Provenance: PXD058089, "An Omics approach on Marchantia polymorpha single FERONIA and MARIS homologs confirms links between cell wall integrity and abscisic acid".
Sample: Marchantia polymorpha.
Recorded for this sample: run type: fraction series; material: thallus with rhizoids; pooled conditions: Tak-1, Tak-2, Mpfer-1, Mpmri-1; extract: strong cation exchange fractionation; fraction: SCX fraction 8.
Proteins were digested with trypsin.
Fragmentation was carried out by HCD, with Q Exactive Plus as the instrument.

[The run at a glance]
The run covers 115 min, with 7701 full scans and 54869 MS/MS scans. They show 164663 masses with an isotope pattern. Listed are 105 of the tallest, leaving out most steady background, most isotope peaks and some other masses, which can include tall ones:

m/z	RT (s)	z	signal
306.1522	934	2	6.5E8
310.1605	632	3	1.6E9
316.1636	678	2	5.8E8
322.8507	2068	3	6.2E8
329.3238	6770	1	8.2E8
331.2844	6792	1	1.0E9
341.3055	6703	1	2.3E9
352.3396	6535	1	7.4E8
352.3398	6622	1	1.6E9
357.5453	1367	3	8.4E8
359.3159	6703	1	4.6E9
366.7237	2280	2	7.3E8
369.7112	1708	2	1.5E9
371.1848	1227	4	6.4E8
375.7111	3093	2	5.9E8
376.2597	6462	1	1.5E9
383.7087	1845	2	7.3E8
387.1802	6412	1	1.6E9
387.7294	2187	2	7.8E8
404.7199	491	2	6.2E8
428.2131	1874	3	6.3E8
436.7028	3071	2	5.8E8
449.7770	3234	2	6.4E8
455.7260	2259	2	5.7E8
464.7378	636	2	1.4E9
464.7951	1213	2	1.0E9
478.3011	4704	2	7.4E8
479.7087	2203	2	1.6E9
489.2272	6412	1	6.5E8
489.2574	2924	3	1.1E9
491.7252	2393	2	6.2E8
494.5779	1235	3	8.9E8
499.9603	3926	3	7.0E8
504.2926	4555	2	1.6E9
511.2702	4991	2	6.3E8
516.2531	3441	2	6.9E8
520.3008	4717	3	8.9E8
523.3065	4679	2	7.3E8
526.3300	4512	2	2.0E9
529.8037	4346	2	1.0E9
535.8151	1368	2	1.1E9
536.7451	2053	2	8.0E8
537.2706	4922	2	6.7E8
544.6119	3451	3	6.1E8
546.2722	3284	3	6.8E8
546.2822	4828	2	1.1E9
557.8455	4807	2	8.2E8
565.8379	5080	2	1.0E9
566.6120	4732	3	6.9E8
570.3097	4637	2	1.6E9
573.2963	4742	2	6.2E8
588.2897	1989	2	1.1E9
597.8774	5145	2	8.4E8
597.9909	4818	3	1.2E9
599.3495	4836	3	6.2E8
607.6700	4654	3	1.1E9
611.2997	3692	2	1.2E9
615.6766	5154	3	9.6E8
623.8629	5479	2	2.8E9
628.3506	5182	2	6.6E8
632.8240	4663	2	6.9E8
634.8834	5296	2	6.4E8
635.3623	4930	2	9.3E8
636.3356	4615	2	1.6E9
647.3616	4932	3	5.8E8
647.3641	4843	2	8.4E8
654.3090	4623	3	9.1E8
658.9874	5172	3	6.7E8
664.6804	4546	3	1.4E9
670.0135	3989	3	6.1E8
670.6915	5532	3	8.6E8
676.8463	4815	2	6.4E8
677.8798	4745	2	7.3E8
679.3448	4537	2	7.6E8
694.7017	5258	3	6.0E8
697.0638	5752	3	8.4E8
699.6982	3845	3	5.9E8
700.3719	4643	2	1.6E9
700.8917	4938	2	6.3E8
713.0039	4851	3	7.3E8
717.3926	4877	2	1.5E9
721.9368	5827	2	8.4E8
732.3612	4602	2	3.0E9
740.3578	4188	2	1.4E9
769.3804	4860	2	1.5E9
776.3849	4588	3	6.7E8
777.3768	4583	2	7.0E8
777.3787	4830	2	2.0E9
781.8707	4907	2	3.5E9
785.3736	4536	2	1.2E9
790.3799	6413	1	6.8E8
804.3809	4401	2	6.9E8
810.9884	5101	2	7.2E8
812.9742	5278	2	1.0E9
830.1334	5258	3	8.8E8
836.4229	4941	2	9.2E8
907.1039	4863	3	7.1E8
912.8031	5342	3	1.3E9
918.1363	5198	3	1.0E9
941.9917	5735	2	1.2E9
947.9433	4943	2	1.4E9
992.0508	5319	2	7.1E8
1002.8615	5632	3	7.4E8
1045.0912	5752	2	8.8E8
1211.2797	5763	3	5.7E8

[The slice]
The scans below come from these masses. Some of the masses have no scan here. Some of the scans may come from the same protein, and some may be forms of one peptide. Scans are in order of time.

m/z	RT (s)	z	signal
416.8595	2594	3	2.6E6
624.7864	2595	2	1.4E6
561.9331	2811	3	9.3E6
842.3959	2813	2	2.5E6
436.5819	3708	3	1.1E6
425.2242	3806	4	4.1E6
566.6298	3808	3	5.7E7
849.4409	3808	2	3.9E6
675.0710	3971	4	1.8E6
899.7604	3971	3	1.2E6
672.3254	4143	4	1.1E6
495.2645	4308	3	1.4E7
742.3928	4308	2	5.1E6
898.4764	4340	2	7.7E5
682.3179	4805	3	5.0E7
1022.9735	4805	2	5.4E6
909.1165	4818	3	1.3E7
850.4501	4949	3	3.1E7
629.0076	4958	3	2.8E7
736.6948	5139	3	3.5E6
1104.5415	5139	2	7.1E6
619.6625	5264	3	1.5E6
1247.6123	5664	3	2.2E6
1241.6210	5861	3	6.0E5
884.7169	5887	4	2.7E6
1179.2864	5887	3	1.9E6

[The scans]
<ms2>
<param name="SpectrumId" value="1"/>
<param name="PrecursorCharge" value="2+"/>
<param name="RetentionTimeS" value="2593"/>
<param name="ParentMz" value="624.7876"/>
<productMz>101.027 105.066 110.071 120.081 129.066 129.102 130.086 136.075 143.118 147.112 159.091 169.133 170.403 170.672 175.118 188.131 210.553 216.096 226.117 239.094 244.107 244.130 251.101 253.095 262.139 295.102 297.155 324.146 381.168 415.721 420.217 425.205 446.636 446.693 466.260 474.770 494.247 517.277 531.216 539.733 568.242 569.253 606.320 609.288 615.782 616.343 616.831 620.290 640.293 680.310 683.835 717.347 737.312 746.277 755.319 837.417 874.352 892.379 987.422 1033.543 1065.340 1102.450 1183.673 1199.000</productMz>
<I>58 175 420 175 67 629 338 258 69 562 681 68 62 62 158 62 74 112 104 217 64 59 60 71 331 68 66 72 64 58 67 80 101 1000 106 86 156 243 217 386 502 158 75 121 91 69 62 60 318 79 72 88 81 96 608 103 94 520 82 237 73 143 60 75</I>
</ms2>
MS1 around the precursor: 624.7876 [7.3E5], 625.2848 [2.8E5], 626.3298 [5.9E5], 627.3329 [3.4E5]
Proposed sequence: LGWHDAGSYDK (99%)
Protein: L-ascorbate peroxidase (MARPO_0030s0090, A0A2R6X8C7)
Fragment matches:
ion	m/z
imm(H)	110.071
AG internal	129.066
y1-H2O	129.102
y1-NH3	130.086
imm(Y)	136.075
a2	143.118
y1	147.112
imm(W)	159.091
AGS internal	216.096
GW internal	244.107
y2-H2O	244.130
SY internal	251.101
y2	262.139
WH internal	324.146
GWH internal	381.168
y3	425.205
y8²⁺	446.693
b4	494.247
y9-NH3²⁺	531.216
y9²⁺	539.733
y10²⁺	568.242
y5	569.253
p-H2O²⁺	615.782
y6	640.293
b6	680.310
y7-H2O	737.312
y7	755.319
y8	892.379
b9	987.422
b10	1102.450

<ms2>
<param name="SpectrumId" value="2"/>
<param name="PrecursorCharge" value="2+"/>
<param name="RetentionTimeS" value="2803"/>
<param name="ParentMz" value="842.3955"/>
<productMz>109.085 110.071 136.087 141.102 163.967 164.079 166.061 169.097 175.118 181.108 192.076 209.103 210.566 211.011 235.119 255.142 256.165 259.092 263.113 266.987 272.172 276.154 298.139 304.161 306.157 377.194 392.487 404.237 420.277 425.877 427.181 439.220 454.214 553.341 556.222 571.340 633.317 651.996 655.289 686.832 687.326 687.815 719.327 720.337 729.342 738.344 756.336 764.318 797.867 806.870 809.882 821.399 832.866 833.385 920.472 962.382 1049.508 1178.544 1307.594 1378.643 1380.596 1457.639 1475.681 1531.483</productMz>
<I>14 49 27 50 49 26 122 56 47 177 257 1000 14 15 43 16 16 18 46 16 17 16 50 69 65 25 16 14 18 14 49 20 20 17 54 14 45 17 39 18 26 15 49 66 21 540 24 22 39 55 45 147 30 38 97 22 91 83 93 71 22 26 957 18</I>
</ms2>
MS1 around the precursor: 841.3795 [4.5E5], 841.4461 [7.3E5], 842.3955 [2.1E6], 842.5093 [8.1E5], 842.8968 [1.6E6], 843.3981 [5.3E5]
Proposed sequence: AHPAEEEVTSSLEER (99%)
Protein: Uncharacterized protein (AXG93_2381s1380, A0A176VQ56)
Fragment matches:
ion	m/z
imm(H)	110.071
PA-CO internal	141.102
PA internal	169.097
y1	175.118
a2	181.108
b2	209.103
HP internal	235.119
EE internal	259.092
PAE internal	298.139
y2	304.161
b3	306.157
b4	377.194
PAEE internal	427.181
PAEEE internal	556.222
y5	633.317
PAEEEV internal	655.289
y13-H2O²⁺	729.342
y13²⁺	738.344
b7	764.318
y14-H2O²⁺	797.867
y14²⁺	806.870
y7	821.399
p-H2O²⁺	833.385
y8	920.472
y9	1049.508
y10	1178.544
y11	1307.594
y12	1378.643
y13	1475.681

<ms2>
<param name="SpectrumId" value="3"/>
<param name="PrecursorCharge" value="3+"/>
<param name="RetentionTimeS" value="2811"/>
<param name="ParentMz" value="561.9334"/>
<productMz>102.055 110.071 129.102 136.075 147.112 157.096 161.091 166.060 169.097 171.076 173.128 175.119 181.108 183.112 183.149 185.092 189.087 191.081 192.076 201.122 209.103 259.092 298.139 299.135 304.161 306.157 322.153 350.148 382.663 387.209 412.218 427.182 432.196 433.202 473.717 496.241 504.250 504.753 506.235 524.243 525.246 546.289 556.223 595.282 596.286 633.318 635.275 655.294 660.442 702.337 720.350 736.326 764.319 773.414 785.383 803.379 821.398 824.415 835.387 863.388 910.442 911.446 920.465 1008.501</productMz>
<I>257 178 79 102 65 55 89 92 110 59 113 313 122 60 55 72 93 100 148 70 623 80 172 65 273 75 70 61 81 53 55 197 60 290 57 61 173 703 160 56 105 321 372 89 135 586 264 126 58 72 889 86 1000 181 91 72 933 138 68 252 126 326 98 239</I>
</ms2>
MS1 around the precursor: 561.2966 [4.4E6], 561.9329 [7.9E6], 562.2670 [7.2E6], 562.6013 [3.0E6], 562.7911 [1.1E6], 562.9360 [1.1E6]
The same neutral mass as scan 2, at another charge and at about the same time. The peaks in common include that scan's b2, b3, b7, y1, y2, y5, y7 and y8.
Proposed sequence: AHPAEEEVTSSLEER (99%)
Protein: Uncharacterized protein (AXG93_2381s1380, A0A176VQ56)
Fragment matches:
ion	m/z
imm(E)	102.055
imm(H)	110.071
TS-CO internal	161.091
PA internal	169.097
TS-H2O internal	171.076
VT-CO internal	173.128
y1	175.119
a2	181.108
VT-H2O internal	183.112
TS internal	189.087
VT internal	201.122
b2	209.103
EE internal	259.092
PAE internal	298.139
y2	304.161
b3	306.157
b7²⁺	382.663
PAEE internal	427.182
b8²⁺	432.196
y3	433.202
b9-H2O²⁺	473.717
b5	506.235
y4	546.289
PAEEE internal	556.223
y5	633.318
b6	635.275
PAEEEV internal	655.294
y6-H2O	702.337
y6	720.350
a7	736.326
b7	764.319
y7	821.398
a8	835.387
b8	863.388
y8	920.465

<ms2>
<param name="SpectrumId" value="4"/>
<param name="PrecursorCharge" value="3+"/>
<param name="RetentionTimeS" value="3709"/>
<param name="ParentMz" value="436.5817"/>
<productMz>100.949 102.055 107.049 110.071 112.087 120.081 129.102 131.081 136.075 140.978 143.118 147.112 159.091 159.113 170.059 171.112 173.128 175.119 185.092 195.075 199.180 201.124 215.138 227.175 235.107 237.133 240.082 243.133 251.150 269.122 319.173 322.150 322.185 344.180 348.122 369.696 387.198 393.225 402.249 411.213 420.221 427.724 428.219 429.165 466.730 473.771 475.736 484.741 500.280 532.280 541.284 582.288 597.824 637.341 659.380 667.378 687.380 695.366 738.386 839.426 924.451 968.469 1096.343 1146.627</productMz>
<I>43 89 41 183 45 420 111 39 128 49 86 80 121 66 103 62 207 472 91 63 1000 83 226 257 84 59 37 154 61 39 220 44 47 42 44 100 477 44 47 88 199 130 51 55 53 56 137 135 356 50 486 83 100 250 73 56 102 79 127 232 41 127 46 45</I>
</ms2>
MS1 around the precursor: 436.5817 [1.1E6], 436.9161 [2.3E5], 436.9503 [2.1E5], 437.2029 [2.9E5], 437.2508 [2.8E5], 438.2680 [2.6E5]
Proposed sequence: LILETTHLPDR (99%)
Protein: Phosphatidylinositol transfer protein N-terminal domain-containing protein (AXG93_1163s1020, A0A176VWD7)
Fragment matches:
ion	m/z
imm(E)	102.055
imm(H)	110.071
imm(R-NH3)	112.087
y1	175.119
a2	199.180
LE-CO internal	215.138
b2	227.175
LE internal	243.133
HL internal	251.150
y5²⁺	319.173
LET internal	344.180
y6²⁺	369.696
y3	387.198
y7-H2O²⁺	411.213
y7²⁺	420.221
y8-H2O²⁺	475.736
y8²⁺	484.741
y4	500.280
y9-H2O²⁺	532.280
y9²⁺	541.284
y10²⁺	597.824
y5	637.341
y6	738.386
y7	839.426
y8	968.469

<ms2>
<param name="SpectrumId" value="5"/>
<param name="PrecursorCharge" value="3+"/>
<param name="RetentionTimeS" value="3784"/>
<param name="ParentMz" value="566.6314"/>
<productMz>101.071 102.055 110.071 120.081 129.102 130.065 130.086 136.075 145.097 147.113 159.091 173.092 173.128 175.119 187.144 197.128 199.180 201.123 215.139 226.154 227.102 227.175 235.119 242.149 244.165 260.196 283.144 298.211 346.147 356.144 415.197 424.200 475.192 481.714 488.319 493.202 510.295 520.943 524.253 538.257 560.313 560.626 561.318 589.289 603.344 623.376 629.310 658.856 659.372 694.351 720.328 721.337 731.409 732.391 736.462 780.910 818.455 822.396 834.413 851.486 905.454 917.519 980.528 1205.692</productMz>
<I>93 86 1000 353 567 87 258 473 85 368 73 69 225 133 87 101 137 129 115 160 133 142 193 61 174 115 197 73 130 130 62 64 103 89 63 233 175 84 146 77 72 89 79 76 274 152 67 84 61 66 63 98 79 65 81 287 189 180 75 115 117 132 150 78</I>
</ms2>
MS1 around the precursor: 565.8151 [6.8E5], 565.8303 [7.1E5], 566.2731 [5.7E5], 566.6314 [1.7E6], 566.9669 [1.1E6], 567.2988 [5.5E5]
Proposed sequence: HPEEPKEDIISYIK (99%)
Protein: Uncharacterized protein (AXG93_2381s1380, A0A176VQ56)
Fragment matches:
ion	m/z
imm(E)	102.055
imm(H)	110.071
y1-H2O	129.102
y1-NH3	130.086
imm(Y)	136.075
y1	147.113
IS-CO internal	173.128
II-CO internal	199.180
IS internal	201.123
PK internal	226.154
PE internal	227.102
II internal	227.175
b2	235.119
y2	260.196
b3-H2O	346.147
PEE internal	356.144
b7-H2O²⁺	415.197
b7²⁺	424.200
b4-H2O	475.192
b8²⁺	481.714
b4	493.202
y4	510.295
y13³⁺	520.943
b9²⁺	538.257
p-H2O³⁺	560.626
y10²⁺	603.344
y5	623.376
b11-H2O²⁺	629.310
y11-H2O²⁺	658.856
y12²⁺	732.391
y6	736.462
y13²⁺	780.910
y7	851.486
y8	980.528

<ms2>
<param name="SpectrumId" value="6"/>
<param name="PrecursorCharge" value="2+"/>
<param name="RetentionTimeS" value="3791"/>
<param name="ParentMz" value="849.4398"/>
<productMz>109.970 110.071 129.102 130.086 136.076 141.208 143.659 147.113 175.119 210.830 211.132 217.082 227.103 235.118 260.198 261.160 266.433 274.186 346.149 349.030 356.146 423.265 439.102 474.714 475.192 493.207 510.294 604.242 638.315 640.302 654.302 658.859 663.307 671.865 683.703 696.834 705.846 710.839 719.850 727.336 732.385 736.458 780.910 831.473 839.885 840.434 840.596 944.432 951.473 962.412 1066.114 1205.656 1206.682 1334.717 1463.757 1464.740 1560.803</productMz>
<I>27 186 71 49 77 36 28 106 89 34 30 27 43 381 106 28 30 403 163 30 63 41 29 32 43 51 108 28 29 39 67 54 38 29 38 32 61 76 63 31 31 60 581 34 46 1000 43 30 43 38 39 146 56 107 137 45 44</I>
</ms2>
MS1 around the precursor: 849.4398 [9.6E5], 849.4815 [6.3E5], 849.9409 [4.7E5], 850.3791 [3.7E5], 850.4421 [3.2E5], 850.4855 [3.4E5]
The same neutral mass as scan 5, in a different charge state and at about the same time. Recurring here: that scan's b2, b4, y1, y2, y4, y6, y12²⁺ and y13²⁺.
Proposed sequence: HPEEPKEDIISYIK (99%)
Protein: Uncharacterized protein (AXG93_2381s1380, A0A176VQ56)
Fragment matches:
ion	m/z
imm(H)	110.071
y1-H2O	129.102
y1-NH3	130.086
imm(Y)	136.076
y1	147.113
PE internal	227.103
b2	235.118
y2	260.198
b3-H2O	346.149
PEE internal	356.146
y3	423.265
b4-H2O	475.192
b4	493.207
y4	510.294
b11²⁺	638.315
y11-H2O²⁺	658.859
b12-H2O²⁺	710.839
b12²⁺	719.850
y12²⁺	732.385
y6	736.458
y13²⁺	780.910
p-H2O²⁺	840.434
b8	962.412
y10	1205.656
y11	1334.717
y12	1463.757
y13	1560.803

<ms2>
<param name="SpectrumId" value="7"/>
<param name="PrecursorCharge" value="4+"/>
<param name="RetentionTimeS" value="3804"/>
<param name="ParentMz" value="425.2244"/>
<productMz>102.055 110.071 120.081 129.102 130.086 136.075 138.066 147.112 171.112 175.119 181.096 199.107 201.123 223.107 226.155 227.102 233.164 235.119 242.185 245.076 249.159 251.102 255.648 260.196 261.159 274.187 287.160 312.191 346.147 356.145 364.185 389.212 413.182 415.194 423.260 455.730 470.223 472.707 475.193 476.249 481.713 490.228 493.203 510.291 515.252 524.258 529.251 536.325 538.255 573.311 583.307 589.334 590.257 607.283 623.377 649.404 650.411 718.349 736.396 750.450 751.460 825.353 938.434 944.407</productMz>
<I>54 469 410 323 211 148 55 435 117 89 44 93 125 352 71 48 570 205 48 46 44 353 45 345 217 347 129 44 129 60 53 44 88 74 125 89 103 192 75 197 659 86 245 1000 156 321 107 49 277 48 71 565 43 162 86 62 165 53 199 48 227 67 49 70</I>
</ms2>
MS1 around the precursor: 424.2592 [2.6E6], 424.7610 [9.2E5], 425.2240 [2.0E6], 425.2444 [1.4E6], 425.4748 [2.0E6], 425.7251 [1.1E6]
Same neutral mass as scan 6, in a different charge state and at about the same time. Shared peaks include scan 6's b2, b4, y1, y2, y3 and y4.
Proposed sequence: HPEEPKEDIISYIK (99%)
Protein: Uncharacterized protein (AXG93_2381s1380, A0A176VQ56)
Fragment matches:
ion	m/z
imm(E)	102.055
imm(H)	110.071
y1-H2O	129.102
y1-NH3	130.086
imm(Y)	136.075
y1	147.112
PE-CO internal	199.107
IS internal	201.123
SY-CO internal	223.107
PK internal	226.155
PE internal	227.102
b2	235.119
y2-H2O	242.185
ED internal	245.076
SY internal	251.102
y4²⁺	255.648
y2	260.196
y5²⁺	312.191
b3-H2O	346.147
PEE internal	356.145
ISY internal	364.185
b7-H2O²⁺	415.194
y3	423.260
PKED internal	470.223
b8-H2O²⁺	472.707
b4-H2O	475.193
b8²⁺	481.713
b4	493.203
y4	510.291
b9-H2O²⁺	529.251
b9²⁺	538.255
PKEDI internal	583.307
b5	590.257
y5	623.377
b6	718.349
b8-H2O	944.407

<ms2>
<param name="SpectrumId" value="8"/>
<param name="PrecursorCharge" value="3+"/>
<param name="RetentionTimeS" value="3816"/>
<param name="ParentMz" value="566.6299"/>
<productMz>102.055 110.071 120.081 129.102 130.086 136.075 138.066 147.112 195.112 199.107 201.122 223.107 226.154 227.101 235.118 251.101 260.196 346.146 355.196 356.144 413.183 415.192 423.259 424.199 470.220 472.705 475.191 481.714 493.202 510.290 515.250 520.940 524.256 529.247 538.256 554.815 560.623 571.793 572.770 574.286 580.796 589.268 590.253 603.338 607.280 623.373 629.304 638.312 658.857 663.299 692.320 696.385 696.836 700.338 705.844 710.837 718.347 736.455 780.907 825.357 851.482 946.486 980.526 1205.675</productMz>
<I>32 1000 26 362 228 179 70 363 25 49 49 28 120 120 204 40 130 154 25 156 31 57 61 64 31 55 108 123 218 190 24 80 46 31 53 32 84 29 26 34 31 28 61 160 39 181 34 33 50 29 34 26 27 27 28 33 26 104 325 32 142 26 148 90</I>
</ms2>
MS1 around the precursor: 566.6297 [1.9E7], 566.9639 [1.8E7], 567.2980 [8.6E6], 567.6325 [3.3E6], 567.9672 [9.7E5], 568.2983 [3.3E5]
The same neutral mass as scan 7, in a different charge state and at about the same time. Recurring here: scan 7's b6, b8²⁺, b9²⁺, y1, y2, y3, y4 and y5.
Proposed sequence: HPEEPKEDIISYIK (99%)
Protein: Uncharacterized protein (AXG93_2381s1380, A0A176VQ56)
Fragment matches:
ion	m/z
imm(E)	102.055
imm(H)	110.071
y1-H2O	129.102
y1-NH3	130.086
imm(Y)	136.075
y1	147.112
PE-CO internal	199.107
IS internal	201.122
SY-CO internal	223.107
PK internal	226.154
PE internal	227.101
b2	235.118
SY internal	251.101
y2	260.196
b3-H2O	346.146
EPK internal	355.196
PEE internal	356.144
b7-H2O²⁺	415.192
y3	423.259
b7²⁺	424.199
PKED internal	470.220
b8-H2O²⁺	472.705
b4-H2O	475.191
b8²⁺	481.714
b4	493.202
y4	510.290
y13³⁺	520.940
b9-H2O²⁺	529.247
b9²⁺	538.256
y9²⁺	554.815
p-H2O³⁺	560.623
b5	590.253
y10²⁺	603.338
y5	623.373
b11-H2O²⁺	629.304
b11²⁺	638.312
y11-H2O²⁺	658.857
PKEDII internal	696.385
b6-H2O	700.338
b12-H2O²⁺	710.837
b6	718.347
y6	736.455
y13²⁺	780.907
y7	851.482
y8	980.526
y10	1205.675

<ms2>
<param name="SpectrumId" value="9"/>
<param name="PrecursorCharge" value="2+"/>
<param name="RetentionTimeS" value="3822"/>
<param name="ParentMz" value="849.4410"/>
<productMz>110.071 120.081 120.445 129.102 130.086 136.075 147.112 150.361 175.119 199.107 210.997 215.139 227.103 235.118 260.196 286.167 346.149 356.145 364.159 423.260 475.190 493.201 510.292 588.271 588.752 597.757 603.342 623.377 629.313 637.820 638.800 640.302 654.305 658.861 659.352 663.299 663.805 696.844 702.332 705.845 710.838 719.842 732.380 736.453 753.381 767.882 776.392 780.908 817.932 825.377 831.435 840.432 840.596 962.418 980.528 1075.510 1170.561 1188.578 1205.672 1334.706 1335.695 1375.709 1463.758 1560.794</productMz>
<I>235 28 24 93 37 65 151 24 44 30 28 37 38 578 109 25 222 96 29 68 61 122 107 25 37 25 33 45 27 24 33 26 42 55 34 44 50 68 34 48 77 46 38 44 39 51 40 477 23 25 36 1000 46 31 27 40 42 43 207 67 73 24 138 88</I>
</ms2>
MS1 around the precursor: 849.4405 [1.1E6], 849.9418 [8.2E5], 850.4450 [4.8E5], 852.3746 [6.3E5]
Same neutral mass as scan 8, in a different charge state and at about the same time. The peaks in common include scan 8's y3, y4, y5, y6, y8, y10, y10²⁺ and y13²⁺.
Proposed sequence: HPEEPKEDIISYIK (99%)
Protein: Uncharacterized protein (AXG93_2381s1380, A0A176VQ56)
Fragment matches:
ion	m/z
imm(H)	110.071
y1-H2O	129.102
y1-NH3	130.086
imm(Y)	136.075
y1	147.112
PE-CO internal	199.107
PE internal	227.103
b2	235.118
y2	260.196
b3-H2O	346.149
PEE internal	356.145
b3	364.159
y3	423.260
b4-H2O	475.190
b4	493.201
y4	510.292
y10²⁺	603.342
y5	623.377
b11-H2O²⁺	629.313
y11-H2O²⁺	658.861
y11-NH3²⁺	659.352
b12-H2O²⁺	710.838
b12²⁺	719.842
y12²⁺	732.380
y6	736.453
b13-NH3²⁺	767.882
b13²⁺	776.392
y13²⁺	780.908
p-H2O²⁺	840.432
b8	962.418
y8	980.528
b9	1075.510
b10-H2O	1170.561
b10	1188.578
y10	1205.672
y11	1334.706
y12	1463.758
y13	1560.794

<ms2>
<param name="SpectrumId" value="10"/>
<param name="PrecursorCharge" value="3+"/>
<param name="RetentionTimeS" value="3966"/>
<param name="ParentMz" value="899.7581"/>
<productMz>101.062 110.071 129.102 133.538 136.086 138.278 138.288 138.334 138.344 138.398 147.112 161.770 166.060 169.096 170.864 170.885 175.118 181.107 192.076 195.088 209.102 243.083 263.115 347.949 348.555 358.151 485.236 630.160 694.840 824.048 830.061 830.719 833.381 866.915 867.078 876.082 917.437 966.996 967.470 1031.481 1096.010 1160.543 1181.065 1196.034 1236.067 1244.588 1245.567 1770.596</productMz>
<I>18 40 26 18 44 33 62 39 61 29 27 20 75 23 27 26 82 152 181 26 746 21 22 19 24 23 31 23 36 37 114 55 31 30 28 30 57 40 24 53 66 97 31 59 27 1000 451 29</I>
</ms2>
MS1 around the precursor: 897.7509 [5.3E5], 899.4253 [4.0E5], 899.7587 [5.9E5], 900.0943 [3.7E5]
Proposed sequence: AHPAEEEVTSSLEERETEGIPTER with an M+1 precursor (90%)
Protein: Uncharacterized protein (AXG93_2381s1380, A0A176VQ56)
Fragment matches:
ion	m/z
imm(H)	110.071
PA internal	169.096
y1	175.118
a2	181.107
b2	209.102
y4-NH3	485.236
y22³⁺	830.061
b15²⁺	833.381
y15²⁺	866.915
y16²⁺	917.437
y17²⁺	966.996
y9	1031.481
y19²⁺	1096.010
y20²⁺	1160.543
y21²⁺	1196.034
y22-NH3²⁺	1236.067
y22²⁺	1244.588

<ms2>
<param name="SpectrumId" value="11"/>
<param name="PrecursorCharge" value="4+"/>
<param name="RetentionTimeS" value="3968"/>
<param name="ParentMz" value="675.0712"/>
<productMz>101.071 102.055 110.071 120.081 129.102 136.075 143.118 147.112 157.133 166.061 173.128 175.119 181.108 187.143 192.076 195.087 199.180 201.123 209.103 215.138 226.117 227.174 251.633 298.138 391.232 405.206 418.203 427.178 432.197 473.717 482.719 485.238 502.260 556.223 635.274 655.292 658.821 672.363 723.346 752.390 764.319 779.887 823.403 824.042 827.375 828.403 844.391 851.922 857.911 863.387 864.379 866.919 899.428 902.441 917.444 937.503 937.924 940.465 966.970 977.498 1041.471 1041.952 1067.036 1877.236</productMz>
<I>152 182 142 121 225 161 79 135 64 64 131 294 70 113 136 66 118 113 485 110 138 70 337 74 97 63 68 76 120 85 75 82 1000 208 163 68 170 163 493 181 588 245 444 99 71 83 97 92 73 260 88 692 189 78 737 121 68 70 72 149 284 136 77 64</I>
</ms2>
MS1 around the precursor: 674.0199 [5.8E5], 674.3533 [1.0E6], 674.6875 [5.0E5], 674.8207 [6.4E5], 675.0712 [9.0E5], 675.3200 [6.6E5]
Proposed sequence: AHPAEEEVTSSLEERETEGIPTER with an M+1 precursor (99%)
Protein: Uncharacterized protein (AXG93_2381s1380, A0A176VQ56)
Fragment matches:
ion	m/z
imm(E)	102.055
imm(H)	110.071
VT-CO internal	173.128
y1	175.119
a2	181.108
VT internal	201.123
b2	209.103
y4²⁺	251.633
PAE internal	298.138
y3	405.206
PAEE internal	427.178
b8²⁺	432.197
b9-H2O²⁺	473.717
b9²⁺	482.719
y4-NH3	485.238
y4	502.260
PAEEE internal	556.223
b6	635.274
PAEEEV internal	655.292
y11²⁺	658.821
y6	672.363
y12²⁺	723.346
b7	764.319
y13²⁺	779.887
y14²⁺	823.403
y15-H2O²⁺	857.911
b8	863.387
y15²⁺	866.919
p³⁺	899.428
y16²⁺	917.444
y17²⁺	966.970
b19²⁺	1041.471

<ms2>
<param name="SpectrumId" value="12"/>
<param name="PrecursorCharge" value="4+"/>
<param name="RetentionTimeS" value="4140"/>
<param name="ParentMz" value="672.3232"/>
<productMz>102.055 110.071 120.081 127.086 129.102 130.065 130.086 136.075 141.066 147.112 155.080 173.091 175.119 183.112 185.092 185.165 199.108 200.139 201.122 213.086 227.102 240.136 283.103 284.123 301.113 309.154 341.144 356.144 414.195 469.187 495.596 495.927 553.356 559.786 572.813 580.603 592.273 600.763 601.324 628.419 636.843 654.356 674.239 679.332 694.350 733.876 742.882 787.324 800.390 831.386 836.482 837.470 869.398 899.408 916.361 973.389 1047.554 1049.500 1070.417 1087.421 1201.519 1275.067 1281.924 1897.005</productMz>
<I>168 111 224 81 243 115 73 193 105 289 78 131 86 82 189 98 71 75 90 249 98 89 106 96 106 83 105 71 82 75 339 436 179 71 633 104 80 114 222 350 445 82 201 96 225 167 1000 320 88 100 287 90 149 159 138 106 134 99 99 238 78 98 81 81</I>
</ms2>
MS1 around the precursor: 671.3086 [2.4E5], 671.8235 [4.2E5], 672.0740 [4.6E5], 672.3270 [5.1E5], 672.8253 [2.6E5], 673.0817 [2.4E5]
Proposed sequence: SPEEC[+57.0215]AIEGNLPDAGPPNPADHLRK with an M+2 precursor (90%); else SPEEC[+57.0215]AIEGN[+0.9840]LPDAGPPNPADHLRK with an M+1 precursor (5%)
Protein: L-ascorbate peroxidase (MARPO_0030s0090, A0A2R6X8C7)
Fragment matches, taking the likeliest candidate:
ion	m/z
imm(E)	102.055
imm(H)	110.071
GP-CO internal	127.086
y1-H2O	129.102
y1-NH3	130.086
y1	147.112
GP internal	155.080
b2	185.092
PE-CO internal	199.108
y3-NH3²⁺	200.139
PD internal	213.086
PE internal	227.102
EGN-H2O internal	283.103
PDA internal	284.123
EGN internal	301.113
PPN internal	309.154
PDAG internal	341.144
PEE internal	356.144
IEGN internal	414.195
y14³⁺	495.596
y14³⁺ iso1	495.927
y4	553.356
y10²⁺	572.813
PPNPAD internal	592.273
y11²⁺	601.324
y12²⁺	636.843
b6	674.239
y13²⁺	694.350
y14-H2O²⁺	733.876
y14²⁺	742.882
b7	787.324
y7	836.482
b8	916.361
b9	973.389
y9	1047.554
b10-NH3	1070.417
b10	1087.421

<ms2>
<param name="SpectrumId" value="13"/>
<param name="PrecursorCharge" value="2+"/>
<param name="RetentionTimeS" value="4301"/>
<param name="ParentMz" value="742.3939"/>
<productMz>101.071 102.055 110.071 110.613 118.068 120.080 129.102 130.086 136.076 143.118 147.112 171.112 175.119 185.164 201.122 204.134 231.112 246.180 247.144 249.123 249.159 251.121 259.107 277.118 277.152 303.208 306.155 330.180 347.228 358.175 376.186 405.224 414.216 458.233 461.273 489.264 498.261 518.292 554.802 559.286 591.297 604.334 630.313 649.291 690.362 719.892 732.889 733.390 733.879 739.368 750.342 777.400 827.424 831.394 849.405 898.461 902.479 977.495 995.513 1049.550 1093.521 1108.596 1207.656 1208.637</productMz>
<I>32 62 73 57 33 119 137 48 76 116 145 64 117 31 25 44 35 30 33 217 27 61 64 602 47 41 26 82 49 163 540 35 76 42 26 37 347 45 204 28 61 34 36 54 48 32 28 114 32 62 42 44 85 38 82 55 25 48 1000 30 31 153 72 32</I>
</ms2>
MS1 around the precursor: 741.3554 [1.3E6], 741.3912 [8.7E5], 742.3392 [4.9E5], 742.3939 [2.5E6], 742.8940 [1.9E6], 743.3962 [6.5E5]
Proposed sequence: EFVLPAHVEDTVK (99%)
Protein: Uncharacterized protein (AXG93_2381s1380, A0A176VQ56)
Fragment matches:
ion	m/z
a1	102.055
imm(H)	110.071
imm(F)	120.080
y1-H2O	129.102
y1-NH3	130.086
y1	147.112
TV internal	201.122
y2	246.180
FV internal	247.144
a2	249.123
b2-H2O	259.107
b2	277.118
PAH internal	306.155
y3	347.228
b3-H2O	358.175
b3	376.186
PAHV internal	405.224
y7²⁺	414.216
a4	461.273
b4	489.264
y9²⁺	498.261
y10²⁺	554.802
y5	591.297
y11²⁺	604.334
PAHVED internal	649.291
y6	690.362
p-H2O²⁺	733.390
p-NH3²⁺	733.879
y7	827.424
y8	898.461
y9-H2O	977.495
y9	995.513
y10	1108.596
y11	1207.656

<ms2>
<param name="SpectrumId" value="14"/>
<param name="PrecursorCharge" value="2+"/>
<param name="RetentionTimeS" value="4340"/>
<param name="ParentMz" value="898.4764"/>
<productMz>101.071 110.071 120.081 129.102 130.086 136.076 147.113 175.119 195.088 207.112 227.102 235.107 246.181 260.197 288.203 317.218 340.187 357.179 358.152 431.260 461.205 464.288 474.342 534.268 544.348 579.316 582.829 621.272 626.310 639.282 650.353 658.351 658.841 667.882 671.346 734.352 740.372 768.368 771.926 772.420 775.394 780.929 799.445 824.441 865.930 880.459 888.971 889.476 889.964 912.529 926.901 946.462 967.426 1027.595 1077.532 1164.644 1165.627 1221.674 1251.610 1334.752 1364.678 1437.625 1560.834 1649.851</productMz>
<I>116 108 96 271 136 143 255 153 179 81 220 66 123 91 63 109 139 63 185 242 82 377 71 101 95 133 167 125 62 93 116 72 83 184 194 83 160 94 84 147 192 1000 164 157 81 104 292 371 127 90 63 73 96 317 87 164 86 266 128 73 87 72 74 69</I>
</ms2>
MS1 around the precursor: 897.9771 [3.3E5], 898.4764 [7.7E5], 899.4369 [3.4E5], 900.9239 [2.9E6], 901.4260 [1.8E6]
Proposed sequence: FSPELGHGANAGLINAVK with an M+1 precursor (99%)
Protein: L-ascorbate peroxidase (MARPO_0030s0090, A0A2R6X8C7)
Fragment matches:
ion	m/z
imm(H)	110.071
imm(F)	120.081
y1-H2O	129.102
y1-NH3	130.086
y1	147.113
GH internal	195.088
a2	207.112
PE internal	227.102
b2	235.107
y2	246.181
y3	317.218
PEL internal	340.187
y4	431.260
b4	461.205
PELGH internal	534.268
y5	544.348
y12²⁺	582.829
b13²⁺	626.310
y14²⁺	667.882
a7	740.372
b7	768.368
y16-H2O²⁺	771.926
y16-NH3²⁺	772.420
b16²⁺	775.394
y16²⁺	780.929
y17²⁺	824.441
p-H2O²⁺	888.971
p-NH3²⁺	889.476
y11	1027.595
y12	1164.644
y13	1221.674
b13	1251.610
y14	1334.752
b14	1364.678
y16	1560.834

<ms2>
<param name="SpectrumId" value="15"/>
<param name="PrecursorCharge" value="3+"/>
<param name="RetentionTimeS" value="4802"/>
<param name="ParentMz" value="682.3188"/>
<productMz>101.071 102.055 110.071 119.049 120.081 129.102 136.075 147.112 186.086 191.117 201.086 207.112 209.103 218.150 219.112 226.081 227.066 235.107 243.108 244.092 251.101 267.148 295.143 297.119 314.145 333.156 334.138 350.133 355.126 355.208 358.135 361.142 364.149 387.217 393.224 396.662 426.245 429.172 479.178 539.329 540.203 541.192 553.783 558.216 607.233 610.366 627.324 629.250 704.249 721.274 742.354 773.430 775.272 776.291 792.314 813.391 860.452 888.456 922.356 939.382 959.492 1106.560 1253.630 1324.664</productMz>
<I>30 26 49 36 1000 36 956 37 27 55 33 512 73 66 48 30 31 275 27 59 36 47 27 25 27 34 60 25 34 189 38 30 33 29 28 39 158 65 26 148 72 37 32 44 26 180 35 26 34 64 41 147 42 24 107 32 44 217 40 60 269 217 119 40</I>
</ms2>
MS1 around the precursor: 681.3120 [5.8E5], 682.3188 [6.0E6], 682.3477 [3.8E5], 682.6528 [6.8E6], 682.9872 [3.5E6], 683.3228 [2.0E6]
Proposed sequence: YAEDQNAFFADYALAHAK (99%)
Protein: L-ascorbate peroxidase (MARPO_0030s0090, A0A2R6X8C7)
Fragment matches:
ion	m/z
imm(Q)	101.071
imm(E)	102.055
imm(H)	110.071
imm(F)	120.081
y1-H2O	129.102
imm(Y)	136.075
y1	147.112
NA internal	186.086
AF-CO internal	191.117
AE internal	201.086
a2	207.112
AH internal	209.103
y2	218.150
AF internal	219.112
b2	235.107
QN internal	243.108
DQ internal	244.092
FF-CO internal	267.148
FF internal	295.143
QNA internal	314.145
NAF internal	333.156
FAD internal	334.138
ADY internal	350.133
y3	355.208
DQN internal	358.135
b3	364.149
y7²⁺	387.217
ALAH internal	393.224
y4	426.245
DQNA internal	429.172
b4	479.178
y5	539.329
y10²⁺	553.783
b5	607.233
y6	610.366
b6-NH3	704.249
b6	721.274
y7	773.430
b7	792.314
y8	888.456
b8-NH3	922.356
b8	939.382
y9	959.492
y10	1106.560
y11	1253.630
y12	1324.664

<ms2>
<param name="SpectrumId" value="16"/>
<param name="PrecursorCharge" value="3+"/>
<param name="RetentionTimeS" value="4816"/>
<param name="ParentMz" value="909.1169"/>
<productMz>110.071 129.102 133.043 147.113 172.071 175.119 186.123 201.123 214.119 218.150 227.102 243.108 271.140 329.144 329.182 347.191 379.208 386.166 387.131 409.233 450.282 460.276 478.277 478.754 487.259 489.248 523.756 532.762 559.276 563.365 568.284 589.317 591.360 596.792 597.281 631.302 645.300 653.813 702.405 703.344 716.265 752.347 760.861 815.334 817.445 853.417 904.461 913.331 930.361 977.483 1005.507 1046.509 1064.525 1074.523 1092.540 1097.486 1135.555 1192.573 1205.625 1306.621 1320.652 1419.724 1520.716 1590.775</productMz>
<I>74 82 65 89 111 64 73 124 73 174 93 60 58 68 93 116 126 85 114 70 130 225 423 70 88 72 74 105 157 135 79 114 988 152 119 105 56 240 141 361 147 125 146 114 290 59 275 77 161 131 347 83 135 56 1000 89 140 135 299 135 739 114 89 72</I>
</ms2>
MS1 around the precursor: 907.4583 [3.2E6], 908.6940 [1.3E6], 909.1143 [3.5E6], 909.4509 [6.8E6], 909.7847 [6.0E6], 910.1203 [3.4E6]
Proposed sequence: LGAHVLPEC[+57.0215]SAGNVDISTSDLELEAK (99%)
Protein: Uncharacterized protein (AXG93_2381s1380, A0A176VQ56)
Fragment matches:
ion	m/z
imm(H)	110.071
y1-H2O	129.102
imm(C(cam))	133.043
y1	147.113
GN internal	172.071
NV-CO internal	186.123
y2-NH3	201.123
NV internal	214.119
y2	218.150
PE internal	227.102
AGN internal	243.108
GNV internal	271.140
NVD internal	329.144
y3-H2O	329.182
y3	347.191
b4	379.208
GNVD internal	386.166
PEC[+57.0215] internal	387.131
b8²⁺	409.233
a5	450.282
y4	460.276
b5	478.277
b9²⁺	489.248
b10-H2O²⁺	523.756
b10²⁺	532.762
b11-H2O²⁺	559.276
a6	563.365
b11²⁺	568.284
y5	589.317
b6	591.360
b12²⁺	596.792
b13-NH3²⁺	645.300
b13²⁺	653.813
y6	702.405
b14²⁺	703.344
b15-NH3²⁺	752.347
b15²⁺	760.861
y8	904.461
b9	977.483
y9	1005.507
b10-H2O	1046.509
b10	1064.525
y10-H2O	1074.523
y10	1092.540
b11	1135.555
b12	1192.573
y11	1205.625
b13	1306.621
y12	1320.652
y13	1419.724
b15	1520.716
y15	1590.775

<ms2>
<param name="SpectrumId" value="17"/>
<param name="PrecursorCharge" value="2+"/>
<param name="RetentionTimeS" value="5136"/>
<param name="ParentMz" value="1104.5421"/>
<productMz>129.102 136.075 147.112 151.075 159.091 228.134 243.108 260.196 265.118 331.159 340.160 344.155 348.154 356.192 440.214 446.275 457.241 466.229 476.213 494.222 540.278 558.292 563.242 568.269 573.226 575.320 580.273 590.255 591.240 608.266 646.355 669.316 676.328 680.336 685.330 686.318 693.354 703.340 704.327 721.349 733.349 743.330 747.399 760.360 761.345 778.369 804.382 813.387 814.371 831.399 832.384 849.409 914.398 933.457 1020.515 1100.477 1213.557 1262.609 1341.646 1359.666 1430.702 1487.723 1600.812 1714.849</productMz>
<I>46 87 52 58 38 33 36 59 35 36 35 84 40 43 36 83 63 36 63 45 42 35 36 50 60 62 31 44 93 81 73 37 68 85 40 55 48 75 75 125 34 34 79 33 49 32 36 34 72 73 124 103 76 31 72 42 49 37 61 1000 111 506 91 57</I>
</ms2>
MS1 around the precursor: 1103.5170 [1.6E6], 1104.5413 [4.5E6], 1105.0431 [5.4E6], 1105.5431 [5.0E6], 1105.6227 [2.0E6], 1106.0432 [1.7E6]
Proposed sequence: YTTGANIGAPGGQSWTAEWLK (99%)
Protein: L-ascorbate peroxidase (MARPO_0030s0090, A0A2R6X8C7)
Fragment matches:
ion	m/z
y1-H2O	129.102
imm(Y)	136.075
y1	147.112
imm(W)	159.091
NI internal	228.134
GAN internal	243.108
y2	260.196
b2	265.118
TTGA internal	331.159
PGGQ internal	340.160
TGAN internal	344.155
b3-H2O	348.154
GANI internal	356.192
y3	446.275
a5	466.229
b5-H2O	476.213
b5	494.222
y4-NH3	558.292
y4	575.320
a6	580.273
b6-H2O	590.255
b6-NH3	591.240
b6	608.266
y5	646.355
y12²⁺	680.336
a7	693.354
b7-H2O	703.340
b7-NH3	704.327
b7	721.349
y6	747.399
b8-H2O	760.360
b8-NH3	761.345
b8	778.369
b9-H2O	831.399
b9-NH3	832.384
b9	849.409
y8	1020.515
y11	1262.609
y12-H2O	1341.646
y12	1359.666
y13	1430.702
y14	1487.723
y15	1600.812
y16	1714.849

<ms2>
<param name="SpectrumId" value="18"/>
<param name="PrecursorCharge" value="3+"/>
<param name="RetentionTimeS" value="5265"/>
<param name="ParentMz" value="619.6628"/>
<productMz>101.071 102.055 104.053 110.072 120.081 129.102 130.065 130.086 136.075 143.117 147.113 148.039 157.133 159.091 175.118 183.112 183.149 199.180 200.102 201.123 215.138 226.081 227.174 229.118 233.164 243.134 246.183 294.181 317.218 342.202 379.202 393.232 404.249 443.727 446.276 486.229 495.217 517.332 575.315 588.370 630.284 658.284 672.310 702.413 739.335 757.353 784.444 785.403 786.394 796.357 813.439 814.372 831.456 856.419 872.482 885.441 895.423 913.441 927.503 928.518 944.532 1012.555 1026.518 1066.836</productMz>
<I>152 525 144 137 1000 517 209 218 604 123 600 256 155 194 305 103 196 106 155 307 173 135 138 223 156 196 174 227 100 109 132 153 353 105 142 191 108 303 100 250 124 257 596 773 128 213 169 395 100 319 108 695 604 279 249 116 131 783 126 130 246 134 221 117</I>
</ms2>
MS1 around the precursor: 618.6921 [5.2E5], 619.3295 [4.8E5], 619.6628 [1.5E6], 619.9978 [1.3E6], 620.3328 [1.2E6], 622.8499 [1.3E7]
Proposed sequence: EVEHYVGVLENALSAVK (99%)
Protein: Phosphatidylinositol transfer protein N-terminal domain-containing protein (AXG93_1163s1020, A0A176VWD7)
Fragment matches:
ion	m/z
a1	102.055
imm(H)	110.072
y1-H2O	129.102
y1-NH3	130.086
imm(Y)	136.075
y1	147.113
a2	201.123
LE-CO internal	215.138
b2	229.118
LE internal	243.134
y2	246.183
y3	317.218
VLE internal	342.202
y4	404.249
b4	495.217
y5	517.332
y6	588.370
a5	630.284
b5	658.284
y7	702.413
b6-H2O	739.335
b6	757.353
b7-H2O	796.357
y8-H2O	813.439
b7	814.372
y8	831.456
a8	885.441
b8-H2O	895.423
b8	913.441
y9-NH3	927.503
y9	944.532
b9	1026.518

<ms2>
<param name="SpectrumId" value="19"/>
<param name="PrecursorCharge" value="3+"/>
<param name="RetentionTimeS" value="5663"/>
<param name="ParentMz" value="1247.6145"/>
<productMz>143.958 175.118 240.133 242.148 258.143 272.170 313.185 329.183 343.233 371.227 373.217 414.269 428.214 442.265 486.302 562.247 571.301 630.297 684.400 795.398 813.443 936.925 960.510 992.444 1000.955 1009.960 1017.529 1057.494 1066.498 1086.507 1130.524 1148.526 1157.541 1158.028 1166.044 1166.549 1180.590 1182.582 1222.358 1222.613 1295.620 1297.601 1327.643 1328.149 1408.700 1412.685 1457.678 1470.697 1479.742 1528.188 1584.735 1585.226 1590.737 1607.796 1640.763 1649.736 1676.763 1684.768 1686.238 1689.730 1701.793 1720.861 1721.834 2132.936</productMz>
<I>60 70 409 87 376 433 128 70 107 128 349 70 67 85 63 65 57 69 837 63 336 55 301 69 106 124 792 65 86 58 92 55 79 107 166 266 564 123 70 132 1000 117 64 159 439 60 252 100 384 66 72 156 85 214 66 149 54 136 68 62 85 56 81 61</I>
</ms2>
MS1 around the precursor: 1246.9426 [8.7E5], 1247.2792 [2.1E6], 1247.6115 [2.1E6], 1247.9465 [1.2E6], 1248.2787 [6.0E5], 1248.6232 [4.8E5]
Proposed sequence: not identified

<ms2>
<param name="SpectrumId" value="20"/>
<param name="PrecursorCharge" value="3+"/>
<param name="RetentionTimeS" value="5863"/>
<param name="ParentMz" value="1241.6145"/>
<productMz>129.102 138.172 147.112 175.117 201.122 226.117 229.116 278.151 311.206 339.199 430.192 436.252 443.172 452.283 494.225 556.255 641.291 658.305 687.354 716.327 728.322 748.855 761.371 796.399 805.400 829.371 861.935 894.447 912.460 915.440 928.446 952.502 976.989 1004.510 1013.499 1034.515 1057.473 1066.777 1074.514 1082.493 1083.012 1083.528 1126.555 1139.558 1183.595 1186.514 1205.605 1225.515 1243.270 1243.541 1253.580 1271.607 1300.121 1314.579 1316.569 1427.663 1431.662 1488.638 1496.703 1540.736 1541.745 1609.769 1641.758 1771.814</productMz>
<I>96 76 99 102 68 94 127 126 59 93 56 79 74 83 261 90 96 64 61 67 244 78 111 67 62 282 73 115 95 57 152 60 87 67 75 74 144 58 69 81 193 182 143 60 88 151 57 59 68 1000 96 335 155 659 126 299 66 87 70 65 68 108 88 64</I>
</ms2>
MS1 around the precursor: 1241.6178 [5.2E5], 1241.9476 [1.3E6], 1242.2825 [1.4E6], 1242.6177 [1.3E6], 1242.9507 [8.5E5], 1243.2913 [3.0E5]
Proposed sequence: EVLGSGDLDEKQPGAILTEETLLAGEEVTSFSEMK (99%)
Protein: Uncharacterized protein (AXG93_2381s1380, A0A176VQ56)
Fragment matches:
ion	m/z
y1-H2O	129.102
y1	147.112
a2	201.122
QP internal	226.117
b2	229.116
y2	278.151
PGAI internal	339.199
PGAIL internal	452.283
y4	494.225
y5	641.291
b7	658.305
y6	728.322
b15²⁺	748.855
b16-H2O²⁺	796.399
b16²⁺	805.400
y7	829.371
b17²⁺	861.935
b18²⁺	912.460
y8	928.446
b19²⁺	976.989
y9	1057.473
b21-H2O²⁺	1083.012
b21-NH3²⁺	1083.528
b22-H2O²⁺	1139.558
y10	1186.514
y11-H2O	1225.515
y11	1243.541
b12-H2O	1253.580
b12	1271.607
y12	1314.579
y13	1427.663
b15	1496.703
y14	1540.736
b30²⁺	1541.745
b16	1609.769

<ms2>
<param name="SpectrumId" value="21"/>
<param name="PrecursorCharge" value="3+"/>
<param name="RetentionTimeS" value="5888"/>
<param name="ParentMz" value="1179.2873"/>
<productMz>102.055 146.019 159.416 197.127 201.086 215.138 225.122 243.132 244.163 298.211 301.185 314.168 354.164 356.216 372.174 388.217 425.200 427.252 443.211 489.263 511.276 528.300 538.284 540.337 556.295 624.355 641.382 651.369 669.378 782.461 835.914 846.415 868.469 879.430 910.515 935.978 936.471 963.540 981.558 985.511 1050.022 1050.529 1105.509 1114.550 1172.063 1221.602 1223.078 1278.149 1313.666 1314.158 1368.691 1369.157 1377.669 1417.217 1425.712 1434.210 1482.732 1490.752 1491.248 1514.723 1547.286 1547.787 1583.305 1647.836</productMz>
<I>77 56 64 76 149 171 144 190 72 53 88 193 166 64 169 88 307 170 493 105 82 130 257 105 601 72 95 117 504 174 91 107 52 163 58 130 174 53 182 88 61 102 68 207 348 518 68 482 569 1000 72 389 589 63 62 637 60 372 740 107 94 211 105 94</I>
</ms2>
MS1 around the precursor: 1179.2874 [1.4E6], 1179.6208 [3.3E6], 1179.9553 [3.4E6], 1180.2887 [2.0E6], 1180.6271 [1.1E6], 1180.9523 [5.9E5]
Proposed sequence: EIEALLLQAIVDEEVISRPALQSGDEEVTSGPK (99%)
Protein: Uncharacterized protein (AXG93_2381s1380, A0A176VQ56)
Fragment matches:
ion	m/z
a1	102.055
EA internal	201.086
a2	215.138
b2-H2O	225.122
b2	243.132
y2	244.163
ALL internal	298.211
y3	301.185
IEA internal	314.168
b3-H2O	354.164
b3	372.174
y4	388.217
b4-H2O	425.200
IEAL internal	427.252
b4	443.211
y5	489.263
a5	528.300
b5-H2O	538.284
b5	556.295
a6	641.382
b6-H2O	651.369
b6	669.378
b7	782.461
y16²⁺	835.914
y8	846.415
y17²⁺	879.430
b8	910.515
y18²⁺	935.978
y18²⁺ iso1	936.471
b9-H2O	963.540
b9	981.558
y19²⁺	985.511
y20²⁺	1050.022
y20²⁺ iso1	1050.529
y21²⁺	1114.550
y22²⁺	1172.063
y23²⁺	1221.602
y24²⁺	1278.149
y25²⁺	1313.666
y25²⁺ iso1	1314.158
y26-H2O²⁺	1368.691
y26-NH3²⁺	1369.157
y26²⁺	1377.669
y27-NH3²⁺	1425.712
y27²⁺	1434.210
y28²⁺	1490.752
y28²⁺ iso1	1491.248
y15	1514.723

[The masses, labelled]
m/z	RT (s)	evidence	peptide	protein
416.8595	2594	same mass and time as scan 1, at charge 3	LGWHDAGSYDK	L-ascorbate peroxidase (A0A2R6X8C7)
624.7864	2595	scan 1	LGWHDAGSYDK	L-ascorbate peroxidase (A0A2R6X8C7)
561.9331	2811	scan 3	AHPAEEEVTSSLEER	Uncharacterized protein (A0A176VQ56)
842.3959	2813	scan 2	AHPAEEEVTSSLEER	Uncharacterized protein (A0A176VQ56)
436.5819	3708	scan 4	LILETTHLPDR	Phosphatidylinositol transfer protein N-terminal domain-containing protein (A0A176VWD7)
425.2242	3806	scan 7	HPEEPKEDIISYIK	Uncharacterized protein (A0A176VQ56)
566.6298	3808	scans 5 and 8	HPEEPKEDIISYIK	Uncharacterized protein (A0A176VQ56)
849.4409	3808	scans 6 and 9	HPEEPKEDIISYIK	Uncharacterized protein (A0A176VQ56)
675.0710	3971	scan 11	AHPAEEEVTSSLEERETEGIPTER with an M+1 precursor	Uncharacterized protein (A0A176VQ56)
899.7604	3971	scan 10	AHPAEEEVTSSLEERETEGIPTER with an M+1 precursor	Uncharacterized protein (A0A176VQ56)
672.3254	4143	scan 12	SPEEC[+57.0215]AIEGNLPDAGPPNPADHLRK with an M+2 precursor	L-ascorbate peroxidase (A0A2R6X8C7)
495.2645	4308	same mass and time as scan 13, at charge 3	EFVLPAHVEDTVK	Uncharacterized protein (A0A176VQ56)
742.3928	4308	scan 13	EFVLPAHVEDTVK	Uncharacterized protein (A0A176VQ56)
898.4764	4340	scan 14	FSPELGHGANAGLINAVK with an M+1 precursor	L-ascorbate peroxidase (A0A2R6X8C7)
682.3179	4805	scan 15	YAEDQNAFFADYALAHAK	L-ascorbate peroxidase (A0A2R6X8C7)
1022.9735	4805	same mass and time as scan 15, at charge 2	YAEDQNAFFADYALAHAK	L-ascorbate peroxidase (A0A2R6X8C7)
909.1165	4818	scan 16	LGAHVLPEC[+57.0215]SAGNVDISTSDLELEAK	Uncharacterized protein (A0A176VQ56)
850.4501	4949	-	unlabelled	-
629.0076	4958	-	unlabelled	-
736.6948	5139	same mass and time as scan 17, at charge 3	YTTGANIGAPGGQSWTAEWLK	L-ascorbate peroxidase (A0A2R6X8C7)
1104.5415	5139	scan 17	YTTGANIGAPGGQSWTAEWLK	L-ascorbate peroxidase (A0A2R6X8C7)
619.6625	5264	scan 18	EVEHYVGVLENALSAVK	Phosphatidylinositol transfer protein N-terminal domain-containing protein (A0A176VWD7)
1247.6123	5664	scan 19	unlabelled	-
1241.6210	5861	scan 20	EVLGSGDLDEKQPGAILTEETLLAGEEVTSFSEMK	Uncharacterized protein (A0A176VQ56)
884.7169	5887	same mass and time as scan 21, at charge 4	EIEALLLQAIVDEEVISRPALQSGDEEVTSGPK	Uncharacterized protein (A0A176VQ56)
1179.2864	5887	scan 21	EIEALLLQAIVDEEVISRPALQSGDEEVTSGPK	Uncharacterized protein (A0A176VQ56)

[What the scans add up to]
- Scans 1, 12, 14, 15 and 17: 5 peptides of L-ascorbate peroxidase (MARPO_0030s0090, A0A2R6X8C7). These scans cover residues 116-126, 143-160, 205-229, 267-287 and 326-343 of its 436 residues.
- Scans 2, 3, 5, 6, 7, 8, 9, 10, 11, 13, 16, 20 and 21: 7 peptides of Uncharacterized protein (AXG93_2381s1380, A0A176VQ56). These scans cover residues 3740-3752, 3836-3894, 4025-4057 and 4179-4218 of its 4266 residues.
- Scans 4 and 18: 2 peptides of Phosphatidylinositol transfer protein N-terminal domain-containing protein (AXG93_1163s1020, A0A176VWD7). These scans cover residues 250-260 and 619-635 of its 643 residues.